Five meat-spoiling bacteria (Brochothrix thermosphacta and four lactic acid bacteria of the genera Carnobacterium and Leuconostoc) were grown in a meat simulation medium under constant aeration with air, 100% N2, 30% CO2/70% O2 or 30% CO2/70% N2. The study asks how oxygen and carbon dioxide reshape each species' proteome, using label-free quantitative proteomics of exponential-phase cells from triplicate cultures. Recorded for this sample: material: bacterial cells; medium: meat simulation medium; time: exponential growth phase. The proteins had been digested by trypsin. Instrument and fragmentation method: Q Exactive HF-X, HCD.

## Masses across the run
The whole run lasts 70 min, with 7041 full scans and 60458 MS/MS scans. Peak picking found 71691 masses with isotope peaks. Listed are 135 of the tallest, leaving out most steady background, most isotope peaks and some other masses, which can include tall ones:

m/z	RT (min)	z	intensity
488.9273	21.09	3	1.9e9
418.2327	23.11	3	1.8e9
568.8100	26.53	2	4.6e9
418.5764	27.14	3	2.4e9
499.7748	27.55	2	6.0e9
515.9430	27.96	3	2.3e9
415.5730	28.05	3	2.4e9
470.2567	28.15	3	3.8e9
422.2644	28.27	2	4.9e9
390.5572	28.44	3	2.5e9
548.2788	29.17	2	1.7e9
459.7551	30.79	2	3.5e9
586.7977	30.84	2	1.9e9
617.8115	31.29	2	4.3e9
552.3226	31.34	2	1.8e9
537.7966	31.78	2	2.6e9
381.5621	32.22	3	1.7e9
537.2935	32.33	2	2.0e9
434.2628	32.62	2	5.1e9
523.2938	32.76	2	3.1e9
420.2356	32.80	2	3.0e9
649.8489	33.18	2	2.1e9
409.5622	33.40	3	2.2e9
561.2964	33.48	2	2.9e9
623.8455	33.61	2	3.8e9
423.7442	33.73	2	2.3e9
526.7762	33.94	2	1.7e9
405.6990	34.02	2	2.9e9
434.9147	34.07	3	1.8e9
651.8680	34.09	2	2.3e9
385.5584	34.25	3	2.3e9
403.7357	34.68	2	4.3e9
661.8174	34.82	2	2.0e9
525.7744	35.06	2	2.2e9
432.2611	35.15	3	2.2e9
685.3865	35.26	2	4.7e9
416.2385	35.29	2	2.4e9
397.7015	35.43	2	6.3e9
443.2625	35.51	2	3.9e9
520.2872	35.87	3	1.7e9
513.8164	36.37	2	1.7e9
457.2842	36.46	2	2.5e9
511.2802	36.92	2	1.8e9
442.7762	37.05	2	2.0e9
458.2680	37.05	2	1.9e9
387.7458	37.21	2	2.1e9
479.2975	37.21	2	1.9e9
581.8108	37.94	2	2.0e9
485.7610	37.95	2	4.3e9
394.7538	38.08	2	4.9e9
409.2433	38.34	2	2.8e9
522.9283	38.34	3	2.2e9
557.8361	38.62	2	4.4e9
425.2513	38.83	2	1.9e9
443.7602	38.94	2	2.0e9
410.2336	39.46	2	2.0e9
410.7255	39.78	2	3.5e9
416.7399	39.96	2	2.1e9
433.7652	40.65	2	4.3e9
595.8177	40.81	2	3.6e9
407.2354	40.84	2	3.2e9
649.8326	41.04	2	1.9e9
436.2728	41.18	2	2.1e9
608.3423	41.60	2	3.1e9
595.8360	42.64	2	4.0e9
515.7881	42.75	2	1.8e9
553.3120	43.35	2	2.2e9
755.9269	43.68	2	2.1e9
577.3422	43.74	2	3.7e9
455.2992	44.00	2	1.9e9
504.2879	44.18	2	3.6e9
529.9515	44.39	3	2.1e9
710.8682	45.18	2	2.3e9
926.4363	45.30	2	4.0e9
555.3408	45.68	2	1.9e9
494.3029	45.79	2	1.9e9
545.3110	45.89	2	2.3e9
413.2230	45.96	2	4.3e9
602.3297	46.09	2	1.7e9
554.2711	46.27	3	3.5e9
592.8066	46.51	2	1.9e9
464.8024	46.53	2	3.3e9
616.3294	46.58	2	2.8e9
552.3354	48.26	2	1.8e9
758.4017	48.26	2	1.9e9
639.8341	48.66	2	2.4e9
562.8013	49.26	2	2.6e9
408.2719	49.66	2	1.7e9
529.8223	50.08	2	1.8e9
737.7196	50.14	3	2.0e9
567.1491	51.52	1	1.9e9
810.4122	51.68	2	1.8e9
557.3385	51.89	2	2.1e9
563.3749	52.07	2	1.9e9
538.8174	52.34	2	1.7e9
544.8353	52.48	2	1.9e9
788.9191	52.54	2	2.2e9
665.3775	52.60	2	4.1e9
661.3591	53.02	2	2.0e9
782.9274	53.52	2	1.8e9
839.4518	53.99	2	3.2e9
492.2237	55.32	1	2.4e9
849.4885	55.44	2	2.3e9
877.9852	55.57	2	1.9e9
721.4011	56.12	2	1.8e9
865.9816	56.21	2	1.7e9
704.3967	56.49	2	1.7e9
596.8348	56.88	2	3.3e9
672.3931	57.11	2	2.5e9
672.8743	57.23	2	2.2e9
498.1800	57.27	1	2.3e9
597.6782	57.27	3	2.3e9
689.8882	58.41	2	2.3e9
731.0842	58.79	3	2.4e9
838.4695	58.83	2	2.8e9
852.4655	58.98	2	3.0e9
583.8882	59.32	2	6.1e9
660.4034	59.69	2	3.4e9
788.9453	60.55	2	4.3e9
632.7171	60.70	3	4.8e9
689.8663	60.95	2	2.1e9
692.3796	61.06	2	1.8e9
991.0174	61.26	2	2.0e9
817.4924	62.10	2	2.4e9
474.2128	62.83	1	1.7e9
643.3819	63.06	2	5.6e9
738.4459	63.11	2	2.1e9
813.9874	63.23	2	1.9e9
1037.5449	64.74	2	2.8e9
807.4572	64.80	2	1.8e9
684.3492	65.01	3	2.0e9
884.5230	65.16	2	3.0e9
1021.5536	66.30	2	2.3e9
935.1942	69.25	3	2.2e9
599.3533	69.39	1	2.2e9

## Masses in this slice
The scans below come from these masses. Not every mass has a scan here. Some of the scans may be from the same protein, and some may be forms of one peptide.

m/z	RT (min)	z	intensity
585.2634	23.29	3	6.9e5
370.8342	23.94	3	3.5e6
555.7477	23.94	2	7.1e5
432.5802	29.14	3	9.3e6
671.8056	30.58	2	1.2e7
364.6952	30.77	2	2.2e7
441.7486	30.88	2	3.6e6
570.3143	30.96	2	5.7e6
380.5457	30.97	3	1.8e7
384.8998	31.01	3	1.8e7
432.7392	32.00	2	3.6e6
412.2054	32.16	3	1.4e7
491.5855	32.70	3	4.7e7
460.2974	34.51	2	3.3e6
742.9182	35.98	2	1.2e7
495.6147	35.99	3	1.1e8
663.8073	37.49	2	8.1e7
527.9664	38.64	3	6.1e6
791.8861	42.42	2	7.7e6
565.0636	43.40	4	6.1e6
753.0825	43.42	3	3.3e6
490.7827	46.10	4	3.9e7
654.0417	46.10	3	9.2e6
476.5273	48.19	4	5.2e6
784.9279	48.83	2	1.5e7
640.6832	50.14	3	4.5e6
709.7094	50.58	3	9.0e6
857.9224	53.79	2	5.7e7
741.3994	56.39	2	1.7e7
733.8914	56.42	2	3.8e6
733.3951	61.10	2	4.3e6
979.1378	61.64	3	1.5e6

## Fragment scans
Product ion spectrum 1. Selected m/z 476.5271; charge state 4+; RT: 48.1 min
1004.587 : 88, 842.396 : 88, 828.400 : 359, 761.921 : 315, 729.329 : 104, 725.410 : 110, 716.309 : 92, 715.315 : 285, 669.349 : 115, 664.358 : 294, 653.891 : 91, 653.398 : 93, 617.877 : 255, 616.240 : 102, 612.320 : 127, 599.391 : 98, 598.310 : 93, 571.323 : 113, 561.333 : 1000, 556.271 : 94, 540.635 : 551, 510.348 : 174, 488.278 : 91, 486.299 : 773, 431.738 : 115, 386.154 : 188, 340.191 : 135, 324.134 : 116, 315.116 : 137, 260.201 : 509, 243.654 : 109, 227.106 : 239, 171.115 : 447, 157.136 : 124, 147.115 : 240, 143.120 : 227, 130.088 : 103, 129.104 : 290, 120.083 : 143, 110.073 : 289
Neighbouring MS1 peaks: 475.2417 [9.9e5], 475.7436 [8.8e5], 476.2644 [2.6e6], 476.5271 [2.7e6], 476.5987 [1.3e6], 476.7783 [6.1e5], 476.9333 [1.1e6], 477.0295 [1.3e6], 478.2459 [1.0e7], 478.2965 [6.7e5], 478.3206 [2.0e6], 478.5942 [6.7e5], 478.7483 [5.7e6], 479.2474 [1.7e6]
Assigned peaks: 110.073 -> Imm-H | 129.104 -> y1-H2O | 130.088 -> y1-NH3 | 143.120 -> a2 | 147.115 -> y1 | 171.115 -> b2 | 260.201 -> y2 | 315.116 -> int PGGC | 386.154 -> int PGGCA | 510.348 -> y4 | 540.635 -> y16^3 | 561.333 -> y10^2 | 598.310 -> b7 | 617.877 -> y11^2 | 653.398 -> y12^2 | 669.349 -> b8 | 761.921 -> y15^2
Proposed sequence: VALPGGCAIGSRPVDLHLK
Match confidence: 99%
From: UDP-N-acetylglucosamine 1-carboxyvinyltransferase (murA, A0A1D2JY01)

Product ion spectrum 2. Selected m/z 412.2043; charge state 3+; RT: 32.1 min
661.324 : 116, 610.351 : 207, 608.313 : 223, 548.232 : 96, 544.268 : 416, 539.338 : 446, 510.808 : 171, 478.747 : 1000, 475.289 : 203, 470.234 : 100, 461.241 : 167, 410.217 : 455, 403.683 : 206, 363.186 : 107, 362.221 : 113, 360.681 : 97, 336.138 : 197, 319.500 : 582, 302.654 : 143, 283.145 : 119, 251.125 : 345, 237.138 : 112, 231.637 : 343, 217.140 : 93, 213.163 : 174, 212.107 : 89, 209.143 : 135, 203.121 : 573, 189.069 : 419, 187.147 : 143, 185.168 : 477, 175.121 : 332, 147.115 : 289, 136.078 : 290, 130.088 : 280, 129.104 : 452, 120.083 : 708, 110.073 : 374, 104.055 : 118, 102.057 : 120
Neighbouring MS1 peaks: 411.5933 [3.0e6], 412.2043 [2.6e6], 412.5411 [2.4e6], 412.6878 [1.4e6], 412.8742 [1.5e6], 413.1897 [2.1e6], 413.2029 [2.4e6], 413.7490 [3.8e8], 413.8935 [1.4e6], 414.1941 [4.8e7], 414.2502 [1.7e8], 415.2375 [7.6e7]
Assigned peaks: 102.057 -> Imm-E | 104.055 -> Imm-M | 110.073 -> Imm-H | 120.083 -> Imm-F | 175.121 -> y1 | 231.637 -> y3^2 | 251.125 -> a2 | 319.500 -> y7^3 | 360.681 -> y5^2 | 410.217 -> y6^2 | 470.234 -> y7-NH3^2 | 478.747 -> y7^2 | 544.268 -> y8^2
Proposed sequence: FMHVEEMRR
Match confidence: 99%
From: UDP-N-acetylglucosamine 1-carboxyvinyltransferase (murA, A0A1D2JY01)

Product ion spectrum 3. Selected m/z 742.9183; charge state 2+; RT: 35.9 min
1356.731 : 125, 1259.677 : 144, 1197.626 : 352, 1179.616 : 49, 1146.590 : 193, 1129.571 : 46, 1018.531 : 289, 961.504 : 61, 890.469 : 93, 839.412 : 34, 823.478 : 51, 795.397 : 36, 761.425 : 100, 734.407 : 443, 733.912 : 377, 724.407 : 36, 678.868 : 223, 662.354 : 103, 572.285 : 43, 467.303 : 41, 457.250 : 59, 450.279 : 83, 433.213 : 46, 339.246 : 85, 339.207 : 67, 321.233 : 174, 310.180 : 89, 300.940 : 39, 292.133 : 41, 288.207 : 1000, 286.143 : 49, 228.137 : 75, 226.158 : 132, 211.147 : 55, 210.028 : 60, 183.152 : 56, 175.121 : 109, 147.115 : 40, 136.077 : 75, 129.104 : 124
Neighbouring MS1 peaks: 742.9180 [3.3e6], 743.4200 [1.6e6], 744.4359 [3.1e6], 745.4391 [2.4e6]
Assigned peaks: 175.121 -> y1 | 183.152 -> int PL-CO | 211.147 -> int PL | 226.158 -> b2 | 288.207 -> y2 | 321.233 -> b3-H2O | 339.207 -> int PLQ | 339.246 -> b3 | 450.279 -> b4-NH3 | 467.303 -> b4 | 662.354 -> y6 | 678.868 -> y13^2 | 724.407 -> b7 | 733.912 -> prec-H2O^2 | 734.407 -> prec-NH3^2 | 761.425 -> y7 | 823.478 -> b8 | 890.469 -> y8 | 961.504 -> y9 | 1018.531 -> y10 | 1129.571 -> y11-NH3 | 1146.590 -> y11 | 1179.616 -> b12-H2O | 1197.626 -> b12 | 1259.677 -> y12 | 1356.731 -> y13
Proposed sequence: KPLQGAEVSATDLR
Match confidence: 99%
From: UDP-N-acetylglucosamine 1-carboxyvinyltransferase (murA, A0A1D2JY01)

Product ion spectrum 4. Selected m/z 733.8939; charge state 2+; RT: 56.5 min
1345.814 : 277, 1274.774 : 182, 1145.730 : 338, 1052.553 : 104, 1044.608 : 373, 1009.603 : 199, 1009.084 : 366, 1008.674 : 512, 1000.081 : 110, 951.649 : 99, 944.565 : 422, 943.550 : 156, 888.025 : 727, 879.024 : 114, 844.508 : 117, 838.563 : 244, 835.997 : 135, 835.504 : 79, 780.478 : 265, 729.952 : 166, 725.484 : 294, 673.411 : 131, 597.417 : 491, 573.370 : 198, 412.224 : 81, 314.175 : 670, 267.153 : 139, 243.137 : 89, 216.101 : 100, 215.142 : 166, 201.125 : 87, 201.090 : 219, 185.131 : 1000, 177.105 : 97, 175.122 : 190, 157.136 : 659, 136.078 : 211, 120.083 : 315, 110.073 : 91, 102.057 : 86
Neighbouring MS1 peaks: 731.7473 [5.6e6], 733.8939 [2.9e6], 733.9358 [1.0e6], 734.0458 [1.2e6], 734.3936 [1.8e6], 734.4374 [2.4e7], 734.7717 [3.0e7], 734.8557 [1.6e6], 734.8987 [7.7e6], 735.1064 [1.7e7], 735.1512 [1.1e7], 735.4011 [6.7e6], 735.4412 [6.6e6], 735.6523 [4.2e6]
Assigned peaks: none
Proposed sequence: not identified

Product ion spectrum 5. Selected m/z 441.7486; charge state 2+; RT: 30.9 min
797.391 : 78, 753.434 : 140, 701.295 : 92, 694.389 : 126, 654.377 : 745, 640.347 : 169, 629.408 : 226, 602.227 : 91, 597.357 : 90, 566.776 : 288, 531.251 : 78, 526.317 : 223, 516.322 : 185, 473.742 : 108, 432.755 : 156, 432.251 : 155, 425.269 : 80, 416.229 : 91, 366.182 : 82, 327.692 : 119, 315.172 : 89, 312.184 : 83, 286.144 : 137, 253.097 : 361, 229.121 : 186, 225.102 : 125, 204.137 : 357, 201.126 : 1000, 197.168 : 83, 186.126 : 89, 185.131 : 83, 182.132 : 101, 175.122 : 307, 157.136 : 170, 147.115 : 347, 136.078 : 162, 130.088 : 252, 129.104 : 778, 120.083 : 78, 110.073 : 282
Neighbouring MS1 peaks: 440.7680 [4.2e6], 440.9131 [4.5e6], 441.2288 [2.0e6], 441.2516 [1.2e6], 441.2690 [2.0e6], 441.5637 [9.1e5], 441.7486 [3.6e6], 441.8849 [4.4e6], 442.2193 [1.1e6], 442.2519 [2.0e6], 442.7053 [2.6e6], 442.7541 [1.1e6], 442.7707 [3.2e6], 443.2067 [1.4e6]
Assigned peaks: 110.073 -> Imm-H | 175.122 -> y1 | 201.126 -> a2 | 229.121 -> b2 | 286.144 -> b3 | 312.184 -> y2 | 327.692 -> y6^2 | 425.269 -> y3 | 526.317 -> y4 | 597.357 -> y5 | 654.377 -> y6
Proposed sequence: DLGATIHR
Match confidence: 99%
From: UDP-N-acetylglucosamine 1-carboxyvinyltransferase (murA, A0A1D2JY01)

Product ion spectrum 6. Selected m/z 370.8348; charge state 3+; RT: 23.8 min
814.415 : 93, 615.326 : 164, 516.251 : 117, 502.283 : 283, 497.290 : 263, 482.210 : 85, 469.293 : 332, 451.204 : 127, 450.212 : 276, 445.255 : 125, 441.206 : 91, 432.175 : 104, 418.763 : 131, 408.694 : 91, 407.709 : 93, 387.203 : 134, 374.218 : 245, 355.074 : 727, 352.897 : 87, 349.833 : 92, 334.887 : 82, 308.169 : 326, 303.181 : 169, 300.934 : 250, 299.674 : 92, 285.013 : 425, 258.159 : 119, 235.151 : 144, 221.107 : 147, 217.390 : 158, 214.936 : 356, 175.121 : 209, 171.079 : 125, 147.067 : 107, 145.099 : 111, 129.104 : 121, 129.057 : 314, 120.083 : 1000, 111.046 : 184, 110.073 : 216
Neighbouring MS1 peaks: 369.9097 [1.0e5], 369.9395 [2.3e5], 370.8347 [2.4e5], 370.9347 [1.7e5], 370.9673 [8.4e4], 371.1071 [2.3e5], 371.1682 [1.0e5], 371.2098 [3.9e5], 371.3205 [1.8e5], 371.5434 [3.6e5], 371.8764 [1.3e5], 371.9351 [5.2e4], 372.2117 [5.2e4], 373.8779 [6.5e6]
Assigned peaks: 110.073 -> Imm-H | 120.083 -> Imm-F | 175.121 -> y1 | 258.159 -> y2-CH4SO | 387.203 -> y3-CH4SO | 408.694 -> y6^2 | 432.175 -> b3 | 450.212 -> y7-CH4SO^2 | 451.204 -> y3 | 482.210 -> y7^2 | 516.251 -> y4-CH4SO
Proposed sequence: FM[Oxidation]HVEEM[Oxidation]R
Match confidence: 99%
From: UDP-N-acetylglucosamine 1-carboxyvinyltransferase (murA, A0A1D2JY01)

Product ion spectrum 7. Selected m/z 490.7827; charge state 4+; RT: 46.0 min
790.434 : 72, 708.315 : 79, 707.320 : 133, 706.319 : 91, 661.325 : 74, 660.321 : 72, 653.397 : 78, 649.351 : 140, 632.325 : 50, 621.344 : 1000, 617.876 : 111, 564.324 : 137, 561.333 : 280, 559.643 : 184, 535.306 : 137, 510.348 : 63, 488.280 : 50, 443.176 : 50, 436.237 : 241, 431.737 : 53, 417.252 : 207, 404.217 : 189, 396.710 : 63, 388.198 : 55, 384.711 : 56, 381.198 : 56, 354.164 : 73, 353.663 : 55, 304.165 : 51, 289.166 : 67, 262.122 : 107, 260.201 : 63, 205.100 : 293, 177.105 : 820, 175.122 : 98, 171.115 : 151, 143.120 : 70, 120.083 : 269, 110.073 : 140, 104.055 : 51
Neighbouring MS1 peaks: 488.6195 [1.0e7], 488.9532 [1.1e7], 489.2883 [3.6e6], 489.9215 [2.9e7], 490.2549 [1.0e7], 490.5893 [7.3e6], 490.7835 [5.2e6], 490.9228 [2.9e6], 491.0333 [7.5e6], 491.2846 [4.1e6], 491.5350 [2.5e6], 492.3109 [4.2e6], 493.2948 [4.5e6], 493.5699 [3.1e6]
Against scan 1, the neutral mass is about 57.02 Da heavier. The peaks in common include scan 1's b2, y2, y4, y10^2, y11^2 and y12^2. Shifted by that mass, divided by the ion's charge: that scan's y15^2 to 790.434, y16^3 to 559.643.
Assigned peaks: 110.073 -> Imm-H | 143.120 -> a2 | 171.115 -> b2 | 260.201 -> y2 | 443.176 -> int PGGC[Carbamidomethyl]A | 510.348 -> y4 | 559.643 -> y16^3 | 561.333 -> y10^2 | 617.876 -> y11^2 | 653.397 -> y12^2 | 790.434 -> y15^2
Proposed sequence: VALPGGC[Carbamidomethyl]AIGSRPVDLHLK
Match confidence: 90%
From: UDP-N-acetylglucosamine 1-carboxyvinyltransferase (murA, A0A1D2JY01)
Probably co-isolated: M[Oxidation]GHHLNINVFNR (3+), giving 175.122 -> y1 | 289.166 -> y2 | 436.237 -> y3 | 535.306 -> y4 | 649.351 -> y5 | 706.319 -> b6

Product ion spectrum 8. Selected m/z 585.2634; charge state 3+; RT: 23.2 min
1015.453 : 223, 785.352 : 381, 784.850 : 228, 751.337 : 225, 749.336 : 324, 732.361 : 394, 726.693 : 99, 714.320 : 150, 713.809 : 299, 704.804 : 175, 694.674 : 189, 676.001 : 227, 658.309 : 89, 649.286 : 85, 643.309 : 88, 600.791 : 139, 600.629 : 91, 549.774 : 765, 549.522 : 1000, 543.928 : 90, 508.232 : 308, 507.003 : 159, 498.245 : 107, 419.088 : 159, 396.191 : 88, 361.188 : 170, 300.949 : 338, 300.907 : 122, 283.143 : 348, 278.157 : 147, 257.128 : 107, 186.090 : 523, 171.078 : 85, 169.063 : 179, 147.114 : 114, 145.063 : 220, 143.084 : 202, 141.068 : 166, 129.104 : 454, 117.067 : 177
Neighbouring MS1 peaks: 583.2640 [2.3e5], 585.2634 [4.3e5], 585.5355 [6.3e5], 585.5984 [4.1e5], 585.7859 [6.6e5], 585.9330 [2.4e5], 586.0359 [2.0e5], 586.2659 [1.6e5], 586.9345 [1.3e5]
Assigned peaks: 129.104 -> y1-H2O | 147.114 -> y1 | 169.063 -> b2-NH3 | 186.090 -> b2 | 257.128 -> b3 | 278.157 -> y2 | 649.286 -> y11^2 | 704.804 -> y12-H2O^2 | 713.809 -> y12^2 | 749.336 -> y13^2 | 784.850 -> y14^2 | 785.352 -> y14^2 iso1
Proposed sequence: ANAAENTDDKSTEEMK
Match confidence: 90%
From: histidine kinase (BTBSAS_10265, A0A2X0QCL4)

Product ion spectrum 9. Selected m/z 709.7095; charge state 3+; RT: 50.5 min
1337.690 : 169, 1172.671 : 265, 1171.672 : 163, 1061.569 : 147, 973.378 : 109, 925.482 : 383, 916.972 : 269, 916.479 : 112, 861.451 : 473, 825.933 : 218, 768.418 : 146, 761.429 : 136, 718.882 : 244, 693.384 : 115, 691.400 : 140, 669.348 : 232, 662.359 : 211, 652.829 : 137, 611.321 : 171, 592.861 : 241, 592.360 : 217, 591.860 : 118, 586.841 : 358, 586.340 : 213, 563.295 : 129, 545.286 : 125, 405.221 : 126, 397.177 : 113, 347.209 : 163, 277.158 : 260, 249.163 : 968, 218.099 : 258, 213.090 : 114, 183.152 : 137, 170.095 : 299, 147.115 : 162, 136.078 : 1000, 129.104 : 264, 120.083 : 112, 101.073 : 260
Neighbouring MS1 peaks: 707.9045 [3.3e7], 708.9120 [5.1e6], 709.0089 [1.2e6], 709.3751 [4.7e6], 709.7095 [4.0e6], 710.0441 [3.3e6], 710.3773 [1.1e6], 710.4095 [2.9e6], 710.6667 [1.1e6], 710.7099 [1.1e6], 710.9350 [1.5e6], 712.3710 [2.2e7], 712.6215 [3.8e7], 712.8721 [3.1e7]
Assigned peaks: 101.073 -> Imm-Q | 120.083 -> Imm-F | 136.078 -> Imm-Y | 249.163 -> a2 | 277.158 -> b2 | 347.209 -> y3 | 405.221 -> b3 | 662.359 -> y6 | 669.348 -> y12^2 | 718.882 -> y13^2 | 761.429 -> y7 | 768.418 -> y14^2 | 825.933 -> y15^2 | 861.451 -> y16^2 | 916.479 -> y17-H2O^2 | 916.972 -> b17-H2O^2 | 925.482 -> y17^2 | 1061.569 -> y10 | 1337.690 -> y12
Proposed sequence: YLQADVVFEGDKVTVDATR as its M+1 isotope
Match confidence: 99%
From: UDP-N-acetylglucosamine 1-carboxyvinyltransferase (murA, A0A1D2JY01)

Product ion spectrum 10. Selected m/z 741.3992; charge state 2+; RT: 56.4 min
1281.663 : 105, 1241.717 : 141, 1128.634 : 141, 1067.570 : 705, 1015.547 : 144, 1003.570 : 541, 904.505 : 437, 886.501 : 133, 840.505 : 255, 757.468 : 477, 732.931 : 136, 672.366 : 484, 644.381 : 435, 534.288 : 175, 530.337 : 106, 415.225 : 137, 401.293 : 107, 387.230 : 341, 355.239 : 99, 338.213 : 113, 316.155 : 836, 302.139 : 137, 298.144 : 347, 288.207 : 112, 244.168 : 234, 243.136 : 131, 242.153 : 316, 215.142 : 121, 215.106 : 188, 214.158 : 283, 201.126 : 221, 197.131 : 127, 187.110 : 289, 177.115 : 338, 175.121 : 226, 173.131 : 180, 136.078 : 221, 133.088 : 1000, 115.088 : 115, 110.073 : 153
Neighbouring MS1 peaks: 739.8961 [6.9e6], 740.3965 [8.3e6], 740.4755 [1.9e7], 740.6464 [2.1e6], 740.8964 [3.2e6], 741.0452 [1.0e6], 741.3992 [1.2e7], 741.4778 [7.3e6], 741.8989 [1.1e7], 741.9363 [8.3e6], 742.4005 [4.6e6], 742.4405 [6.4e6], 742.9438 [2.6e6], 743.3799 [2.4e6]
Assigned peaks: 136.078 -> Imm-Y | 173.131 -> a2 | 175.121 -> y1 | 187.110 -> int DV-CO | 201.126 -> b2 | 215.106 -> int DV | 215.142 -> int EL-CO | 243.136 -> int EL | 288.207 -> y2 | 298.144 -> b3-H2O | 302.139 -> int SDV | 316.155 -> b3 | 387.230 -> a4 | 401.293 -> y3 | 415.225 -> b4 | 530.337 -> y4 | 534.288 -> y8^2 | 644.381 -> y5 | 757.468 -> y6 | 840.505 -> y7-CH4SO | 886.501 -> y7-H2O | 904.505 -> y7 | 1003.570 -> y8-CH4SO | 1067.570 -> y8 | 1281.663 -> y10
Proposed sequence: LSDVYM[Oxidation]INELLR
Match confidence: 99%
From: UDP-N-acetylglucosamine 1-carboxyvinyltransferase (murA, A0A1D2JY01)
Probably co-isolated: QIILETIPGLEEK (2+), giving 242.153 -> b2 | 355.239 -> b3 | 672.366 -> y6 | 1015.547 -> y9 | 1128.634 -> y10 | 1241.717 -> y11

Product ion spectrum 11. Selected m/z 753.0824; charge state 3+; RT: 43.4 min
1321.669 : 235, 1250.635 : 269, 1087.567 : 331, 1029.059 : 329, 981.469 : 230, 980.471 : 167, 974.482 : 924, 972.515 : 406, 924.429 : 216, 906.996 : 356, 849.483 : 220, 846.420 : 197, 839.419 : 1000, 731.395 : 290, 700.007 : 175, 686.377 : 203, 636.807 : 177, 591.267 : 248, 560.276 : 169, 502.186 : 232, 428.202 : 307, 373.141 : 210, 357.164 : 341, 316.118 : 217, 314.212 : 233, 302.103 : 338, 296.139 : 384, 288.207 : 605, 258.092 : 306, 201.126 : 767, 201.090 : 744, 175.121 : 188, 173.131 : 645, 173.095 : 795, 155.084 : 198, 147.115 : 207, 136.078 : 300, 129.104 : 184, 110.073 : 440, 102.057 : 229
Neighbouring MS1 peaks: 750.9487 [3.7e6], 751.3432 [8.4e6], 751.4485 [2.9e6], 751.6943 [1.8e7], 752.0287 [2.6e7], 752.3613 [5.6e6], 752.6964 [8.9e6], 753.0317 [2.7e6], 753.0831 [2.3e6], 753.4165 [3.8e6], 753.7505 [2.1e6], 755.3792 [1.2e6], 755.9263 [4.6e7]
Assigned peaks: 102.057 -> Imm-E | 173.131 -> a2 | 175.121 -> y1 | 201.126 -> b2 | 288.207 -> y2 | 314.212 -> b3 | 686.377 -> y19^3 | 849.483 -> y16^2 | 906.996 -> y17^2 | 972.515 -> y18^2 | 1029.059 -> y19^2
Proposed sequence: TVIMN[Deamidated]GRKPLQGAEVSATDLR
Match confidence: 90%
From: UDP-N-acetylglucosamine 1-carboxyvinyltransferase (murA, A0A1D2JY01)

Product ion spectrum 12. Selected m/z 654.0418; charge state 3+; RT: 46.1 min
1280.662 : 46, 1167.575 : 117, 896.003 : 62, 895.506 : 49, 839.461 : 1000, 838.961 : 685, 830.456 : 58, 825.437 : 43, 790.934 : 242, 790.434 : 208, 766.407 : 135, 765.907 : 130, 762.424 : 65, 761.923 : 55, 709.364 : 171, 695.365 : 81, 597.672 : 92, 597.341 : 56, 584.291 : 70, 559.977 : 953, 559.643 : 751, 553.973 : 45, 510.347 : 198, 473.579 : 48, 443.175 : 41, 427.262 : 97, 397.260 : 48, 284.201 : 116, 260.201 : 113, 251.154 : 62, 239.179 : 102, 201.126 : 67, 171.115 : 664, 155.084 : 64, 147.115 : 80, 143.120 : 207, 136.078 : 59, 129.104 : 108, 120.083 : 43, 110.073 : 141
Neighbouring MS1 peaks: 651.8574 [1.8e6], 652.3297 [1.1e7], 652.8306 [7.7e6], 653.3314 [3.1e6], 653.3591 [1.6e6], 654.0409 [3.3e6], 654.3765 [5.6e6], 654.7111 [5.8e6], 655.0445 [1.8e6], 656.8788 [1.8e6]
Same neutral mass as scan 7, in a different charge state and at about the same time. Recurring here: scan 7's b2, y2, y4, y15^2 and y16^3.
Assigned peaks: 110.073 -> Imm-H | 129.104 -> y1-H2O | 143.120 -> a2 | 147.115 -> y1 | 171.115 -> b2 | 260.201 -> y2 | 284.201 -> b3 | 397.260 -> y3 | 443.175 -> int PGGC[Carbamidomethyl]A | 510.347 -> y4 | 559.643 -> y16^3 | 559.977 -> y16^3 iso1 | 597.341 -> y17^3 | 597.672 -> y17^3 iso1 | 761.923 -> y14^2 | 762.424 -> y14^2 iso1 | 790.434 -> y15^2 | 790.934 -> y15^2 iso1 | 838.961 -> y16^2 | 839.461 -> b9 | 895.506 -> y17^2 | 896.003 -> y17^2 iso1
Proposed sequence: VALPGGC[Carbamidomethyl]AIGSRPVDLHLK
Match confidence: 90%
From: UDP-N-acetylglucosamine 1-carboxyvinyltransferase (murA, A0A1D2JY01)

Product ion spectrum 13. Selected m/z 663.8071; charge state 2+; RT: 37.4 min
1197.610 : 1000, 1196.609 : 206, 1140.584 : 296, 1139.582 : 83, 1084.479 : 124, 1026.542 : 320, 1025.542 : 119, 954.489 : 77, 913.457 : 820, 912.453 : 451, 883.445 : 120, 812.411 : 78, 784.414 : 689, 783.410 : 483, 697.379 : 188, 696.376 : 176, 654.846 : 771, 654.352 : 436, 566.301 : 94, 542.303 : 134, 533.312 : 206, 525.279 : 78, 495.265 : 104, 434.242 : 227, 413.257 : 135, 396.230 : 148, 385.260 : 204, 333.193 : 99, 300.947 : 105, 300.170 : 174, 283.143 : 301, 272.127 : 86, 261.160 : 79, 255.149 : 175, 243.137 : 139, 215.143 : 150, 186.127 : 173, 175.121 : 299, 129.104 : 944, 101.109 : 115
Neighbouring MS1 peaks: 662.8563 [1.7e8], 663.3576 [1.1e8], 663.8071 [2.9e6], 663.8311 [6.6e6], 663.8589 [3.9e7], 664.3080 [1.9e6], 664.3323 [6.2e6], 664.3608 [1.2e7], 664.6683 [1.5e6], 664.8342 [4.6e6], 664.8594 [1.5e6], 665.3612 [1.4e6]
Assigned peaks: 215.143 -> a2 | 243.137 -> b2 | 1084.479 -> y10
Proposed sequence: IEDGYMEAAAEK
Match confidence: 60%
Next best: something unlisted [40%]
From: UDP-N-acetylglucosamine 1-carboxyvinyltransferase (murA, A0A1D2JY01), if the peptide is right

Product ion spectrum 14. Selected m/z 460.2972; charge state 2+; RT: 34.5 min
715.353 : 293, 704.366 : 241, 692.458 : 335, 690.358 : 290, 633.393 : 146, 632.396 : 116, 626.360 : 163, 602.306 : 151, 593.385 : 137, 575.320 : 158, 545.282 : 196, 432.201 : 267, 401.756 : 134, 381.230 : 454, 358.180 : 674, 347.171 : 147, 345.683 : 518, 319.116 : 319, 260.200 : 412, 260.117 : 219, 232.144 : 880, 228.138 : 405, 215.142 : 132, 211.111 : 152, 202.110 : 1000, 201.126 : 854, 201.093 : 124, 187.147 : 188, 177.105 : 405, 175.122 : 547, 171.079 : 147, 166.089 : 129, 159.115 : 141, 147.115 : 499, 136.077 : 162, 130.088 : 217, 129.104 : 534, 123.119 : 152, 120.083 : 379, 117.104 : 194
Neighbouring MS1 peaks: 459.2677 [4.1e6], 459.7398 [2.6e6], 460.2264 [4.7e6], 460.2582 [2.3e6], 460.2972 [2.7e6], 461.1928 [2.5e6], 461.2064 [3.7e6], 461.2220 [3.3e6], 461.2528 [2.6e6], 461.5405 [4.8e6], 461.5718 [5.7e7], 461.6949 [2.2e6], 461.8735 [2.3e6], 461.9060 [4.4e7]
Assigned peaks: 129.104 -> y1-H2O | 130.088 -> y1-NH3 | 147.115 -> y1 | 211.111 -> b2-NH3 | 228.138 -> b2 | 381.230 -> y3 | 593.385 -> y5 | 692.458 -> y6
Proposed sequence: VQVVLPHK
Match confidence: 98%
From: histidine kinase (BTBSAS_10265, A0A2X0QCL4)

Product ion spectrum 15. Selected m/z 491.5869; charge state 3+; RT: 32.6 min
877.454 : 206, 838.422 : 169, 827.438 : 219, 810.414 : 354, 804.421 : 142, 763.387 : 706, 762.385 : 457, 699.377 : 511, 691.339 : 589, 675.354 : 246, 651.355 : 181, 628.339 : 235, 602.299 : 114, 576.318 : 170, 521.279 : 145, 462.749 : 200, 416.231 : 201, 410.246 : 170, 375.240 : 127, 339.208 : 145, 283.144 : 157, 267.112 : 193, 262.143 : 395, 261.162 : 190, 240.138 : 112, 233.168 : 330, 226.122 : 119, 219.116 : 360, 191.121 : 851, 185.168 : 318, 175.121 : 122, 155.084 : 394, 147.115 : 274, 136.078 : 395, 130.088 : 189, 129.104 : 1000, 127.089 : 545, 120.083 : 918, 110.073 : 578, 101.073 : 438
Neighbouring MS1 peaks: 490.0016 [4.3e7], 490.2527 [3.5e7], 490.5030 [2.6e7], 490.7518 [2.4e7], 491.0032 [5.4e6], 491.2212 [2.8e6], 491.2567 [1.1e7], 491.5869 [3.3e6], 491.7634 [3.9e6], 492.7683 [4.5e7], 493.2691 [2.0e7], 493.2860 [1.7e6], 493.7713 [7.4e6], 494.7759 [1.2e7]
Assigned peaks: none
Proposed sequence: no reliable match

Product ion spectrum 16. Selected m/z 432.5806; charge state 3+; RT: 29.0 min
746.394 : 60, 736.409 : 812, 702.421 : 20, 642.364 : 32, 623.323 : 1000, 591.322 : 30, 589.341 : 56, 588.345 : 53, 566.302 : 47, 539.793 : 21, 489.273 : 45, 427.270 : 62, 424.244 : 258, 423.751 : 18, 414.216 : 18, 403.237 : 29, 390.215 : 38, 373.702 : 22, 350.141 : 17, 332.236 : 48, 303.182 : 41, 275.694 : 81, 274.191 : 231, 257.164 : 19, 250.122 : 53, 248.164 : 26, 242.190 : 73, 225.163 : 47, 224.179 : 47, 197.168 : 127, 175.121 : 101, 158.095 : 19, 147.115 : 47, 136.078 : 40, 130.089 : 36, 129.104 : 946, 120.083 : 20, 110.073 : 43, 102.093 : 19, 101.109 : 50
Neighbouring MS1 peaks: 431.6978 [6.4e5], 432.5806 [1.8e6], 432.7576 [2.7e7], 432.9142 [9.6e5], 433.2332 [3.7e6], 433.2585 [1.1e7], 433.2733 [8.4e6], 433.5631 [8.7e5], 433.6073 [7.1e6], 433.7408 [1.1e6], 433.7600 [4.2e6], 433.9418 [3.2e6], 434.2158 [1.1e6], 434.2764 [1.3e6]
Assigned peaks: none
Proposed sequence: no peptide assigned

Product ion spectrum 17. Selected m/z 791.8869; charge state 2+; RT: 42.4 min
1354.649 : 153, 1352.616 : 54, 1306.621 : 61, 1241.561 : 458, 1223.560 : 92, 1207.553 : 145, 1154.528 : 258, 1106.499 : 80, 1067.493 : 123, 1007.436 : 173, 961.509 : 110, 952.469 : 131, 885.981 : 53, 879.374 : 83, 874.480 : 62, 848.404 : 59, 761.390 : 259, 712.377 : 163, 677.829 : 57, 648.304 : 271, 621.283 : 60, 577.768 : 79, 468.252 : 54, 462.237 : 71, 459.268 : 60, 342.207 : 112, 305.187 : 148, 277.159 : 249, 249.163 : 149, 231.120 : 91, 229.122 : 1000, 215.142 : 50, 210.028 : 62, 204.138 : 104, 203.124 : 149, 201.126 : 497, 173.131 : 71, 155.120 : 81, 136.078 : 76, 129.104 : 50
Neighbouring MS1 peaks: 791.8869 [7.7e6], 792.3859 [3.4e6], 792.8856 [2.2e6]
Assigned peaks: 136.078 -> Imm-Y | 249.163 -> a2 | 277.159 -> b2 | 459.268 -> b4-H2O | 879.374 -> y7 | 1007.436 -> y8 | 1106.499 -> y9 | 1207.553 -> y10 | 1306.621 -> y11
Proposed sequence: IYVTVQDEMNQSR
Match confidence: 90%
From: histidine kinase (BTBSAS_10265, A0A2X0QCL4)

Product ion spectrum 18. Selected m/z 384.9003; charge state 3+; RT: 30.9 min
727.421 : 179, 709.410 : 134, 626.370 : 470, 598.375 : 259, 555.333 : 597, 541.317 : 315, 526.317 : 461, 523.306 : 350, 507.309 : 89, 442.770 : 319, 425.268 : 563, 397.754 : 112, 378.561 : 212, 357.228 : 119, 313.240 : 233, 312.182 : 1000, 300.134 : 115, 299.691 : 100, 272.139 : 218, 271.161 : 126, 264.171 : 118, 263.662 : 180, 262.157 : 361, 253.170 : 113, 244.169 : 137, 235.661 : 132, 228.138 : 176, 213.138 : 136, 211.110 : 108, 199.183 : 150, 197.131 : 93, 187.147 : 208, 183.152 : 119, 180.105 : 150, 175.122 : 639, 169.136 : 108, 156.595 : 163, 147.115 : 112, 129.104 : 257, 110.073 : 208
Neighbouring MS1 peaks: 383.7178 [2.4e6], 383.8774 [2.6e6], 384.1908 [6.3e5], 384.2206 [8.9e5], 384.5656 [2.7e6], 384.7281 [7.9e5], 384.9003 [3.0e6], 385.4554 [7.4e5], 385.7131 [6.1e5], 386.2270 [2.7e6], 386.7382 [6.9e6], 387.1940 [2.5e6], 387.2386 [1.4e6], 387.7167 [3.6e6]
Assigned peaks: 110.073 -> Imm-H | 156.595 -> y2^2 | 175.122 -> y1 | 213.138 -> y3^2 | 253.170 -> b2-NH3 | 263.662 -> y4^2 | 272.139 -> int RD | 312.182 -> y2 | 357.228 -> a3 | 378.561 -> prec-H2O^3 | 425.268 -> y3 | 526.317 -> y4 | 555.333 -> b5 | 598.375 -> a6 | 626.370 -> b6 | 709.410 -> b7-H2O | 727.421 -> b7
Proposed sequence: LRDLGATIHR as its M+1 isotope
Match confidence: 99%
From: UDP-N-acetylglucosamine 1-carboxyvinyltransferase (murA, A0A1D2JY01)

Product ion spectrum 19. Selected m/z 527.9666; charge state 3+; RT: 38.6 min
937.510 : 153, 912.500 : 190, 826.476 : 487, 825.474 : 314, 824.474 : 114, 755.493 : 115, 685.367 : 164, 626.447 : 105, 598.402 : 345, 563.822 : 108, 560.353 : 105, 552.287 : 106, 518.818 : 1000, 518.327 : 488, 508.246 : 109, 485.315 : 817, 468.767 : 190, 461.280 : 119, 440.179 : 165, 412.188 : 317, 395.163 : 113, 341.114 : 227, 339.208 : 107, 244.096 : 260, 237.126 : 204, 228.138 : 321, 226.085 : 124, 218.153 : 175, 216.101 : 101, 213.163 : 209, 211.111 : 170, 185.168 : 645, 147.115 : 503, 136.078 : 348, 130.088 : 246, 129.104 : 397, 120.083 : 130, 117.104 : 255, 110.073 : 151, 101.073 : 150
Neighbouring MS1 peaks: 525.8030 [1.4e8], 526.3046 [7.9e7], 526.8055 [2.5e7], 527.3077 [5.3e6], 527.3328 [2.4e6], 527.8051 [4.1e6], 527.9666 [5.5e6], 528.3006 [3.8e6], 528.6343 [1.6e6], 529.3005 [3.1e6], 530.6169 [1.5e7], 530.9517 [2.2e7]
Assigned peaks: 101.073 -> Imm-Q | 110.073 -> Imm-H | 129.104 -> y1-H2O | 130.088 -> y1-NH3 | 147.115 -> y1 | 185.168 -> a2 | 213.163 -> b2 | 461.280 -> y4 | 560.353 -> y5 | 563.822 -> y10^2 | 685.367 -> y12^2 | 825.474 -> y7 | 912.500 -> y8
Proposed sequence: VLNETLSQHVSNIK
Match confidence: 90%
From: High-affinity heme uptake system protein IsdE (isdE, A0A291KI21)

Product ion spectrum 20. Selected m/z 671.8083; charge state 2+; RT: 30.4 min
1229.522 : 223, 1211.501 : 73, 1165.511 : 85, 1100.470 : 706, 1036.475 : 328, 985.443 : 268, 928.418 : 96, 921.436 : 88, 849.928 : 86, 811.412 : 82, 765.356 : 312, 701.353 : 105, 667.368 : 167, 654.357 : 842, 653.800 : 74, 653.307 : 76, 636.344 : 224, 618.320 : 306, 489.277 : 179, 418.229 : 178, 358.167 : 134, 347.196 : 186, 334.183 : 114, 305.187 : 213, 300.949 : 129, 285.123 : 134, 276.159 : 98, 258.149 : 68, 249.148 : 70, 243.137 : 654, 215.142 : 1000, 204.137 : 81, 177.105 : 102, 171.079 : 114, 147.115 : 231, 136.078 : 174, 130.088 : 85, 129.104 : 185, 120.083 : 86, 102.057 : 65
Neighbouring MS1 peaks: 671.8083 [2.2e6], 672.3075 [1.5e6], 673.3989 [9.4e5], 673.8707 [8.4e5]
Assigned peaks: 102.057 -> Imm-E | 129.104 -> y1-H2O | 130.088 -> y1-NH3 | 136.078 -> Imm-Y | 147.115 -> y1 | 215.142 -> a2 | 243.137 -> b2 | 258.149 -> y2-H2O | 276.159 -> y2 | 347.196 -> y3 | 358.167 -> b3 | 489.277 -> y5 | 618.320 -> y6 | 701.353 -> y7-CH4SO | 765.356 -> y7 | 928.418 -> y8 | 985.443 -> y9 | 1036.475 -> y10-CH4SO | 1100.470 -> y10 | 1165.511 -> y11-CH4SO | 1211.501 -> y11-H2O | 1229.522 -> y11
Proposed sequence: IEDGYM[Oxidation]EAAAEK
Match confidence: 99%
From: UDP-N-acetylglucosamine 1-carboxyvinyltransferase (murA, A0A1D2JY01)

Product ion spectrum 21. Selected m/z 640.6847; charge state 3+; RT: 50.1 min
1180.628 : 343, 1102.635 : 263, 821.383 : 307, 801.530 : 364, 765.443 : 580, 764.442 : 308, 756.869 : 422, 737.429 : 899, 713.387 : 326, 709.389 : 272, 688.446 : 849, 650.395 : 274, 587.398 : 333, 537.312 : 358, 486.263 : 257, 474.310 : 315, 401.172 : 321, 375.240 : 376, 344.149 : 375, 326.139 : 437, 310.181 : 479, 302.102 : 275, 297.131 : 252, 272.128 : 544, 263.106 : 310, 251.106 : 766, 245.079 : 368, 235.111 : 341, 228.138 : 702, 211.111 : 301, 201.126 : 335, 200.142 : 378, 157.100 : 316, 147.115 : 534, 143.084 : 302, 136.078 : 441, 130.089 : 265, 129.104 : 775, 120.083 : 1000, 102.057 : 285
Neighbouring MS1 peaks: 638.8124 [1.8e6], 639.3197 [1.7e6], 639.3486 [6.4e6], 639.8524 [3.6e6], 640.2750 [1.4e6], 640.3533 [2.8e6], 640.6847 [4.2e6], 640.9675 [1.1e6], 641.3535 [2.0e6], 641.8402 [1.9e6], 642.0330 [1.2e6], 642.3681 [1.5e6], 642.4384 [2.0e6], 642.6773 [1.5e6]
Assigned peaks: 102.057 -> Imm-E | 129.104 -> y1-H2O | 130.089 -> y1-NH3 | 136.078 -> Imm-Y | 147.115 -> y1 | 200.142 -> a2 | 211.111 -> b2-NH3 | 228.138 -> b2 | 310.181 -> y2 | 486.263 -> int LKDE | 537.312 -> y4 | 650.395 -> y5 | 713.387 -> b6 | 737.429 -> y6
Proposed sequence: INLKDELNNESINLYK
Match confidence: 90%
From: histidine kinase (BTBSAS_10265, A0A2X0QCL4)

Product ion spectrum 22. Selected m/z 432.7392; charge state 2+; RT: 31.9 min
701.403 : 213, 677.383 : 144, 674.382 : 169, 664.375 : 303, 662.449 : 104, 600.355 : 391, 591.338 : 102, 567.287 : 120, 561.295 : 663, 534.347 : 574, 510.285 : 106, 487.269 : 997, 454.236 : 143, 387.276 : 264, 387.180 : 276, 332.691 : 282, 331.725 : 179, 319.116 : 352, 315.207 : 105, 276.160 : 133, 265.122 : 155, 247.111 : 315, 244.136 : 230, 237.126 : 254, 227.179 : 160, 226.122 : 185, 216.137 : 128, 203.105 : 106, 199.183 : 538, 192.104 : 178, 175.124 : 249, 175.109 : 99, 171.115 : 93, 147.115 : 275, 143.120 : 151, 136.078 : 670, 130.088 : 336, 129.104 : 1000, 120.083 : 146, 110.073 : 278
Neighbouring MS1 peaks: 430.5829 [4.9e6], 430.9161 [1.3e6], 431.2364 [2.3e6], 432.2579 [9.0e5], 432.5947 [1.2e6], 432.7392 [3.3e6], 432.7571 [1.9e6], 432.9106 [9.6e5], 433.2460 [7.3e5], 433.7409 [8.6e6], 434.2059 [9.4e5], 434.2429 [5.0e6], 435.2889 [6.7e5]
Assigned peaks: 136.078 -> Imm-Y | 175.124 -> y1 | 237.126 -> a2 | 244.136 -> y4^2 | 247.111 -> b2-H2O | 265.122 -> b2 | 487.269 -> y4 | 600.355 -> y5 | 701.403 -> y6
Proposed sequence: YTLPQSR
Match confidence: 55%
Next best: something unlisted [45%]
From: histidine kinase (BTBSAS_10265, A0A2X0QCL4), if the peptide is right

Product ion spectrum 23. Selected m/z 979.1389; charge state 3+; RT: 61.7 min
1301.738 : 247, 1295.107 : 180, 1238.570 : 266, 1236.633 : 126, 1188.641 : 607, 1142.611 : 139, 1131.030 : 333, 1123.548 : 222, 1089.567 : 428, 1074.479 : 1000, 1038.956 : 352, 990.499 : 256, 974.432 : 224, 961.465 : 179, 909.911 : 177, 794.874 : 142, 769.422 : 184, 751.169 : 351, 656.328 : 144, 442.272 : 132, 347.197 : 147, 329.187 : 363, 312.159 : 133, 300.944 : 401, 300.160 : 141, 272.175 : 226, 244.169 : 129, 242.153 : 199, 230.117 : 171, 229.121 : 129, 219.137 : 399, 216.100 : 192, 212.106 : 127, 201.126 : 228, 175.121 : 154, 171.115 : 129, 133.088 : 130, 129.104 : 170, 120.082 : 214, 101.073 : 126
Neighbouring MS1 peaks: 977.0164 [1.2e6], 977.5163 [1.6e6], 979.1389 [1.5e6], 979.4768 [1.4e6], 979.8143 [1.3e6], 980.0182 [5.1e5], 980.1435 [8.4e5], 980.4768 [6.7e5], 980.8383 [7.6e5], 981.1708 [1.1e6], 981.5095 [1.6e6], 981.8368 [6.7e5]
Assigned peaks: 101.073 -> Imm-Q | 120.082 -> Imm-F | 201.126 -> a2 | 212.106 -> int GAT-H2O | 219.137 -> y2 | 229.121 -> b2 | 230.117 -> int GAT | 242.153 -> int LGA | 329.187 -> y3-H2O | 347.197 -> y3 | 442.272 -> y4-H2O | 794.874 -> b14^2 | 909.911 -> b16^2 | 974.432 -> b17^2 | 1038.956 -> b18^2 | 1074.479 -> b19^2 | 1238.570 -> b22^2 | 1295.107 -> b23^2
Proposed sequence: DLGATIHRFDDEAM[Oxidation]TEEEAISQLQTV
Match confidence: 90%
From: UDP-N-acetylglucosamine 1-carboxyvinyltransferase (murA, A0A1D2JY01)

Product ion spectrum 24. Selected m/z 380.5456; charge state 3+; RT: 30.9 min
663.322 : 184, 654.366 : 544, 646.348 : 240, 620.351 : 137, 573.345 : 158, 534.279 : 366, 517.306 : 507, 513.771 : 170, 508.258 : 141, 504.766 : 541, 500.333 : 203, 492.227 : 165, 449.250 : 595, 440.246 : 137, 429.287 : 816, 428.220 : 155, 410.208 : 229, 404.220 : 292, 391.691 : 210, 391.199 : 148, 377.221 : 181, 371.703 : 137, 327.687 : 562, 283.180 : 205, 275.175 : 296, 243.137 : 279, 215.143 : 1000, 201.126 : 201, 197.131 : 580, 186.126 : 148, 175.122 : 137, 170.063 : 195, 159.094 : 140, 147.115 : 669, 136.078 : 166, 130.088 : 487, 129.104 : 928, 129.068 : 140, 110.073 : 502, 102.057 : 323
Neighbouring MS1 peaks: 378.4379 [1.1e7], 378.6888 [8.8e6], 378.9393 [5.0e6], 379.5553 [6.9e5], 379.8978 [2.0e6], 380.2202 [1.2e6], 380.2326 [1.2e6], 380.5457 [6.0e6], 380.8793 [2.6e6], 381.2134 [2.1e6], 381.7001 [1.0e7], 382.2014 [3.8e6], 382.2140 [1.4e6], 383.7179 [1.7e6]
Assigned peaks: 102.057 -> Imm-E | 110.073 -> Imm-H | 129.068 -> int GA | 129.104 -> y1-H2O | 130.088 -> y1-NH3 | 147.115 -> y1 | 201.126 -> y2-NH3 | 215.143 -> a2 | 243.137 -> b2 | 275.175 -> y3 | 327.687 -> y6^2 | 377.221 -> y7^2 | 404.220 -> y4 | 440.246 -> y9-H2O^2 | 449.250 -> y9^2 | 504.766 -> y10-H2O^2 | 513.771 -> y10^2 | 517.306 -> y5 | 654.366 -> y6
Proposed sequence: LEGSVHIEGAK
Match confidence: 99%
From: UDP-N-acetylglucosamine 1-carboxyvinyltransferase (murA, A0A1D2JY01)

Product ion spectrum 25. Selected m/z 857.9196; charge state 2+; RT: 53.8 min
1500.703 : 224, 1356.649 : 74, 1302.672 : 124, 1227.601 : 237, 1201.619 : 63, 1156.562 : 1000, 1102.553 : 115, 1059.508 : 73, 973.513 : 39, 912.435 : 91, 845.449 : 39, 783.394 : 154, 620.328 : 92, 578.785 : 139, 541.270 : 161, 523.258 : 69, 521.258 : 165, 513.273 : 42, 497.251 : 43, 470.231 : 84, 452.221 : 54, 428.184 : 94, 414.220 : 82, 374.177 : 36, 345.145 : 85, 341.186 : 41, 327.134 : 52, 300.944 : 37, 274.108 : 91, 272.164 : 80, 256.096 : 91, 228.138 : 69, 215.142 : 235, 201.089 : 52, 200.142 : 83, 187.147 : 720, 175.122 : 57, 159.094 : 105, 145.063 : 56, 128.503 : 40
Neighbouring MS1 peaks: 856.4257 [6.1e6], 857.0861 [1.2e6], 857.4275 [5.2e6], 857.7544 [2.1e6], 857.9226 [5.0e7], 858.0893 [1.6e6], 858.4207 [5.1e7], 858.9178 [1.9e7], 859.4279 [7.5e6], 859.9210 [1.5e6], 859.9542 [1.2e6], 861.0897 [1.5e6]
Assigned peaks: 145.063 -> int GS | 175.122 -> y1 | 187.147 -> a2 | 201.089 -> int EA | 215.142 -> b2 | 256.096 -> int GSE-H2O | 272.164 -> b3 | 274.108 -> int GSE | 341.186 -> b4-H2O | 345.145 -> int GSEA | 374.177 -> int PFE | 470.231 -> b5-H2O | 521.258 -> y4 | 541.270 -> b6-H2O | 578.785 -> y9^2 | 620.328 -> y5 | 783.394 -> y6 | 912.435 -> y7 | 1059.508 -> y8 | 1156.562 -> y9 | 1227.601 -> y10 | 1356.649 -> y11 | 1500.703 -> y13
Proposed sequence: TIGSEAPFEYVSQMR
Match confidence: 99%
From: UDP-N-acetylglucosamine 1-carboxyvinyltransferase (murA, A0A1D2JY01)
Probably co-isolated: NLWTVEQEEAVIER (2+), giving 228.138 -> b2 | 414.220 -> b3 | 845.449 -> y7 | 973.513 -> y8 | 1102.553 -> y9 | 1201.619 -> y10 | 1302.672 -> y11

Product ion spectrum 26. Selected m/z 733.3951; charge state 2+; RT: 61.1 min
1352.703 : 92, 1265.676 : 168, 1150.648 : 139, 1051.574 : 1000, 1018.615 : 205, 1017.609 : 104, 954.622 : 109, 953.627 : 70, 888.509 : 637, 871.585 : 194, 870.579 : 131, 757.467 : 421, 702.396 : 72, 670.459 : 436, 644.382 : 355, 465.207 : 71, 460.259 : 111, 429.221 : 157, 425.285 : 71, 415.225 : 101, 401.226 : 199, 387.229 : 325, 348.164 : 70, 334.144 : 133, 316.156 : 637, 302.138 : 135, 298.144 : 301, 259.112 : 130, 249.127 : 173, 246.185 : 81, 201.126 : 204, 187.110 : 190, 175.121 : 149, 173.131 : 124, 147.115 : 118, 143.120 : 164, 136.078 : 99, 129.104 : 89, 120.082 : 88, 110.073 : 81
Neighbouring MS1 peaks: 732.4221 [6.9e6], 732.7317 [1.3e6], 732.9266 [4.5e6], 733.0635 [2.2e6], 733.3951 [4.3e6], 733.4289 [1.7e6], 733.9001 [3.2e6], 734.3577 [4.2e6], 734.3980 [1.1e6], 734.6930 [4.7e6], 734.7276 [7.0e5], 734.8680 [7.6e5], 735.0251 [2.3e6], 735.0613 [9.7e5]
Against scan 10, the neutral mass is about 16.01 Da lighter. Shared peaks include that scan's b2, b3, b4, y1, y5 and y6. Moved by the same mass: that scan's y7 to 888.509, y8 to 1051.574, y10 to 1265.676.
Assigned peaks: 136.078 -> Imm-Y | 173.131 -> a2 | 175.121 -> y1 | 201.126 -> b2 | 298.144 -> b3-H2O | 302.138 -> int SDV | 316.156 -> b3 | 387.229 -> a4 | 415.225 -> b4 | 465.207 -> int SDVY | 644.382 -> y5 | 757.467 -> y6 | 888.509 -> y7 | 1051.574 -> y8 | 1150.648 -> y9 | 1265.676 -> y10 | 1352.703 -> y11
Proposed sequence: LSDVYMINELLR
Match confidence: 90%
From: UDP-N-acetylglucosamine 1-carboxyvinyltransferase (murA, A0A1D2JY01)

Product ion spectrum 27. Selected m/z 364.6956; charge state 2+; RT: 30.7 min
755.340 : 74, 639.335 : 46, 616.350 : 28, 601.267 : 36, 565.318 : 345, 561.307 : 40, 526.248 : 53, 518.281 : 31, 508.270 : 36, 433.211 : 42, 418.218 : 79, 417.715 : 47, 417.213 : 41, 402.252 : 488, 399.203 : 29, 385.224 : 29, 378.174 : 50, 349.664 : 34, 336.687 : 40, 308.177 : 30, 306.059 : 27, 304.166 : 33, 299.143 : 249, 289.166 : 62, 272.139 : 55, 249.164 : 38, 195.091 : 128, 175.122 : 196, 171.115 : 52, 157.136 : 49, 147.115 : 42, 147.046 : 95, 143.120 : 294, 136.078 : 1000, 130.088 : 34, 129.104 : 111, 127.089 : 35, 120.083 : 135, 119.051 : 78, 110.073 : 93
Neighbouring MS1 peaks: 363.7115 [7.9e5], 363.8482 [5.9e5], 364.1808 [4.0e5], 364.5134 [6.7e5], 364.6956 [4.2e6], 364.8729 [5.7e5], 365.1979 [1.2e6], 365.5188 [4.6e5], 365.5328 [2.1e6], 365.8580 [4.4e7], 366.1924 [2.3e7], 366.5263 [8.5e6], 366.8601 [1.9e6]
Assigned peaks: none
Proposed sequence: no reliable match

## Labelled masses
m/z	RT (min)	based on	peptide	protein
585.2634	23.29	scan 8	ANAAENTDDKSTEEMK	histidine kinase (A0A2X0QCL4)
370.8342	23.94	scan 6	FM[Oxidation]HVEEM[Oxidation]R	murA
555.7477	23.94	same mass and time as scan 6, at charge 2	FM[Oxidation]HVEEM[Oxidation]R	murA
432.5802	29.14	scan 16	unknown	-
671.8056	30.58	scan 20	IEDGYM[Oxidation]EAAAEK	murA
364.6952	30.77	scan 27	unknown	-
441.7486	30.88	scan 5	DLGATIHR	murA
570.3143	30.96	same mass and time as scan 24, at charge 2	LEGSVHIEGAK	murA
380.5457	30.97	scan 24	LEGSVHIEGAK	murA
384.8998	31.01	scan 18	LRDLGATIHR as its M+1 isotope	murA
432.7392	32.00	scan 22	YTLPQSR (uncertain)	histidine kinase (A0A2X0QCL4), if the peptide is right
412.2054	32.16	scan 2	FMHVEEMRR	murA
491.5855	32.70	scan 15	unknown	-
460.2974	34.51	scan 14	VQVVLPHK	histidine kinase (A0A2X0QCL4)
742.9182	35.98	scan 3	KPLQGAEVSATDLR	murA
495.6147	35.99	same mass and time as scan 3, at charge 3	KPLQGAEVSATDLR	murA
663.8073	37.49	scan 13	IEDGYMEAAAEK (uncertain)	murA, if the peptide is right
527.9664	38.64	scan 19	VLNETLSQHVSNIK	isdE
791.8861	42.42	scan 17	IYVTVQDEMNQSR	histidine kinase (A0A2X0QCL4)
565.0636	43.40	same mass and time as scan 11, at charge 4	TVIMN[Deamidated]GRKPLQGAEVSATDLR	murA
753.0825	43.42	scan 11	TVIMN[Deamidated]GRKPLQGAEVSATDLR	murA
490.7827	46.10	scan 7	VALPGGC[Carbamidomethyl]AIGSRPVDLHLK	murA
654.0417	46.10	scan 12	VALPGGC[Carbamidomethyl]AIGSRPVDLHLK	murA
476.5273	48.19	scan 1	VALPGGCAIGSRPVDLHLK	murA
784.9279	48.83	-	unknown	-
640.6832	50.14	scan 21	INLKDELNNESINLYK	histidine kinase (A0A2X0QCL4)
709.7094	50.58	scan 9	YLQADVVFEGDKVTVDATR as its M+1 isotope	murA
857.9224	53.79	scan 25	TIGSEAPFEYVSQMR	murA
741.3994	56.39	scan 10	LSDVYM[Oxidation]INELLR	murA
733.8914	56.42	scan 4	unknown	-
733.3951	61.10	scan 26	LSDVYMINELLR	murA
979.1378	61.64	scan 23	DLGATIHRFDDEAM[Oxidation]TEEEAISQLQTV	murA

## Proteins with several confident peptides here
- Scans 1, 2, 3, 5, 6, 7, 9, 10, 11, 12, 18, 20, 23, 24, 25 and 26: 13 peptides of UDP-N-acetylglucosamine 1-carboxyvinyltransferase (murA, A0A1D2JY01). These scans cover residues 12-22, 48-93, 111-129, 140-151, 332-340, 351-371 and 406-433 of its 433 residues. Scan 13 may belong here too.
- Scans 8, 14, 17 and 21: 4 peptides of histidine kinase (BTBSAS_10265, A0A2X0QCL4). These scans cover residues 94-109, 232-247, 634-646 and 711-718 of its 727 residues. Scan 22 may belong here too.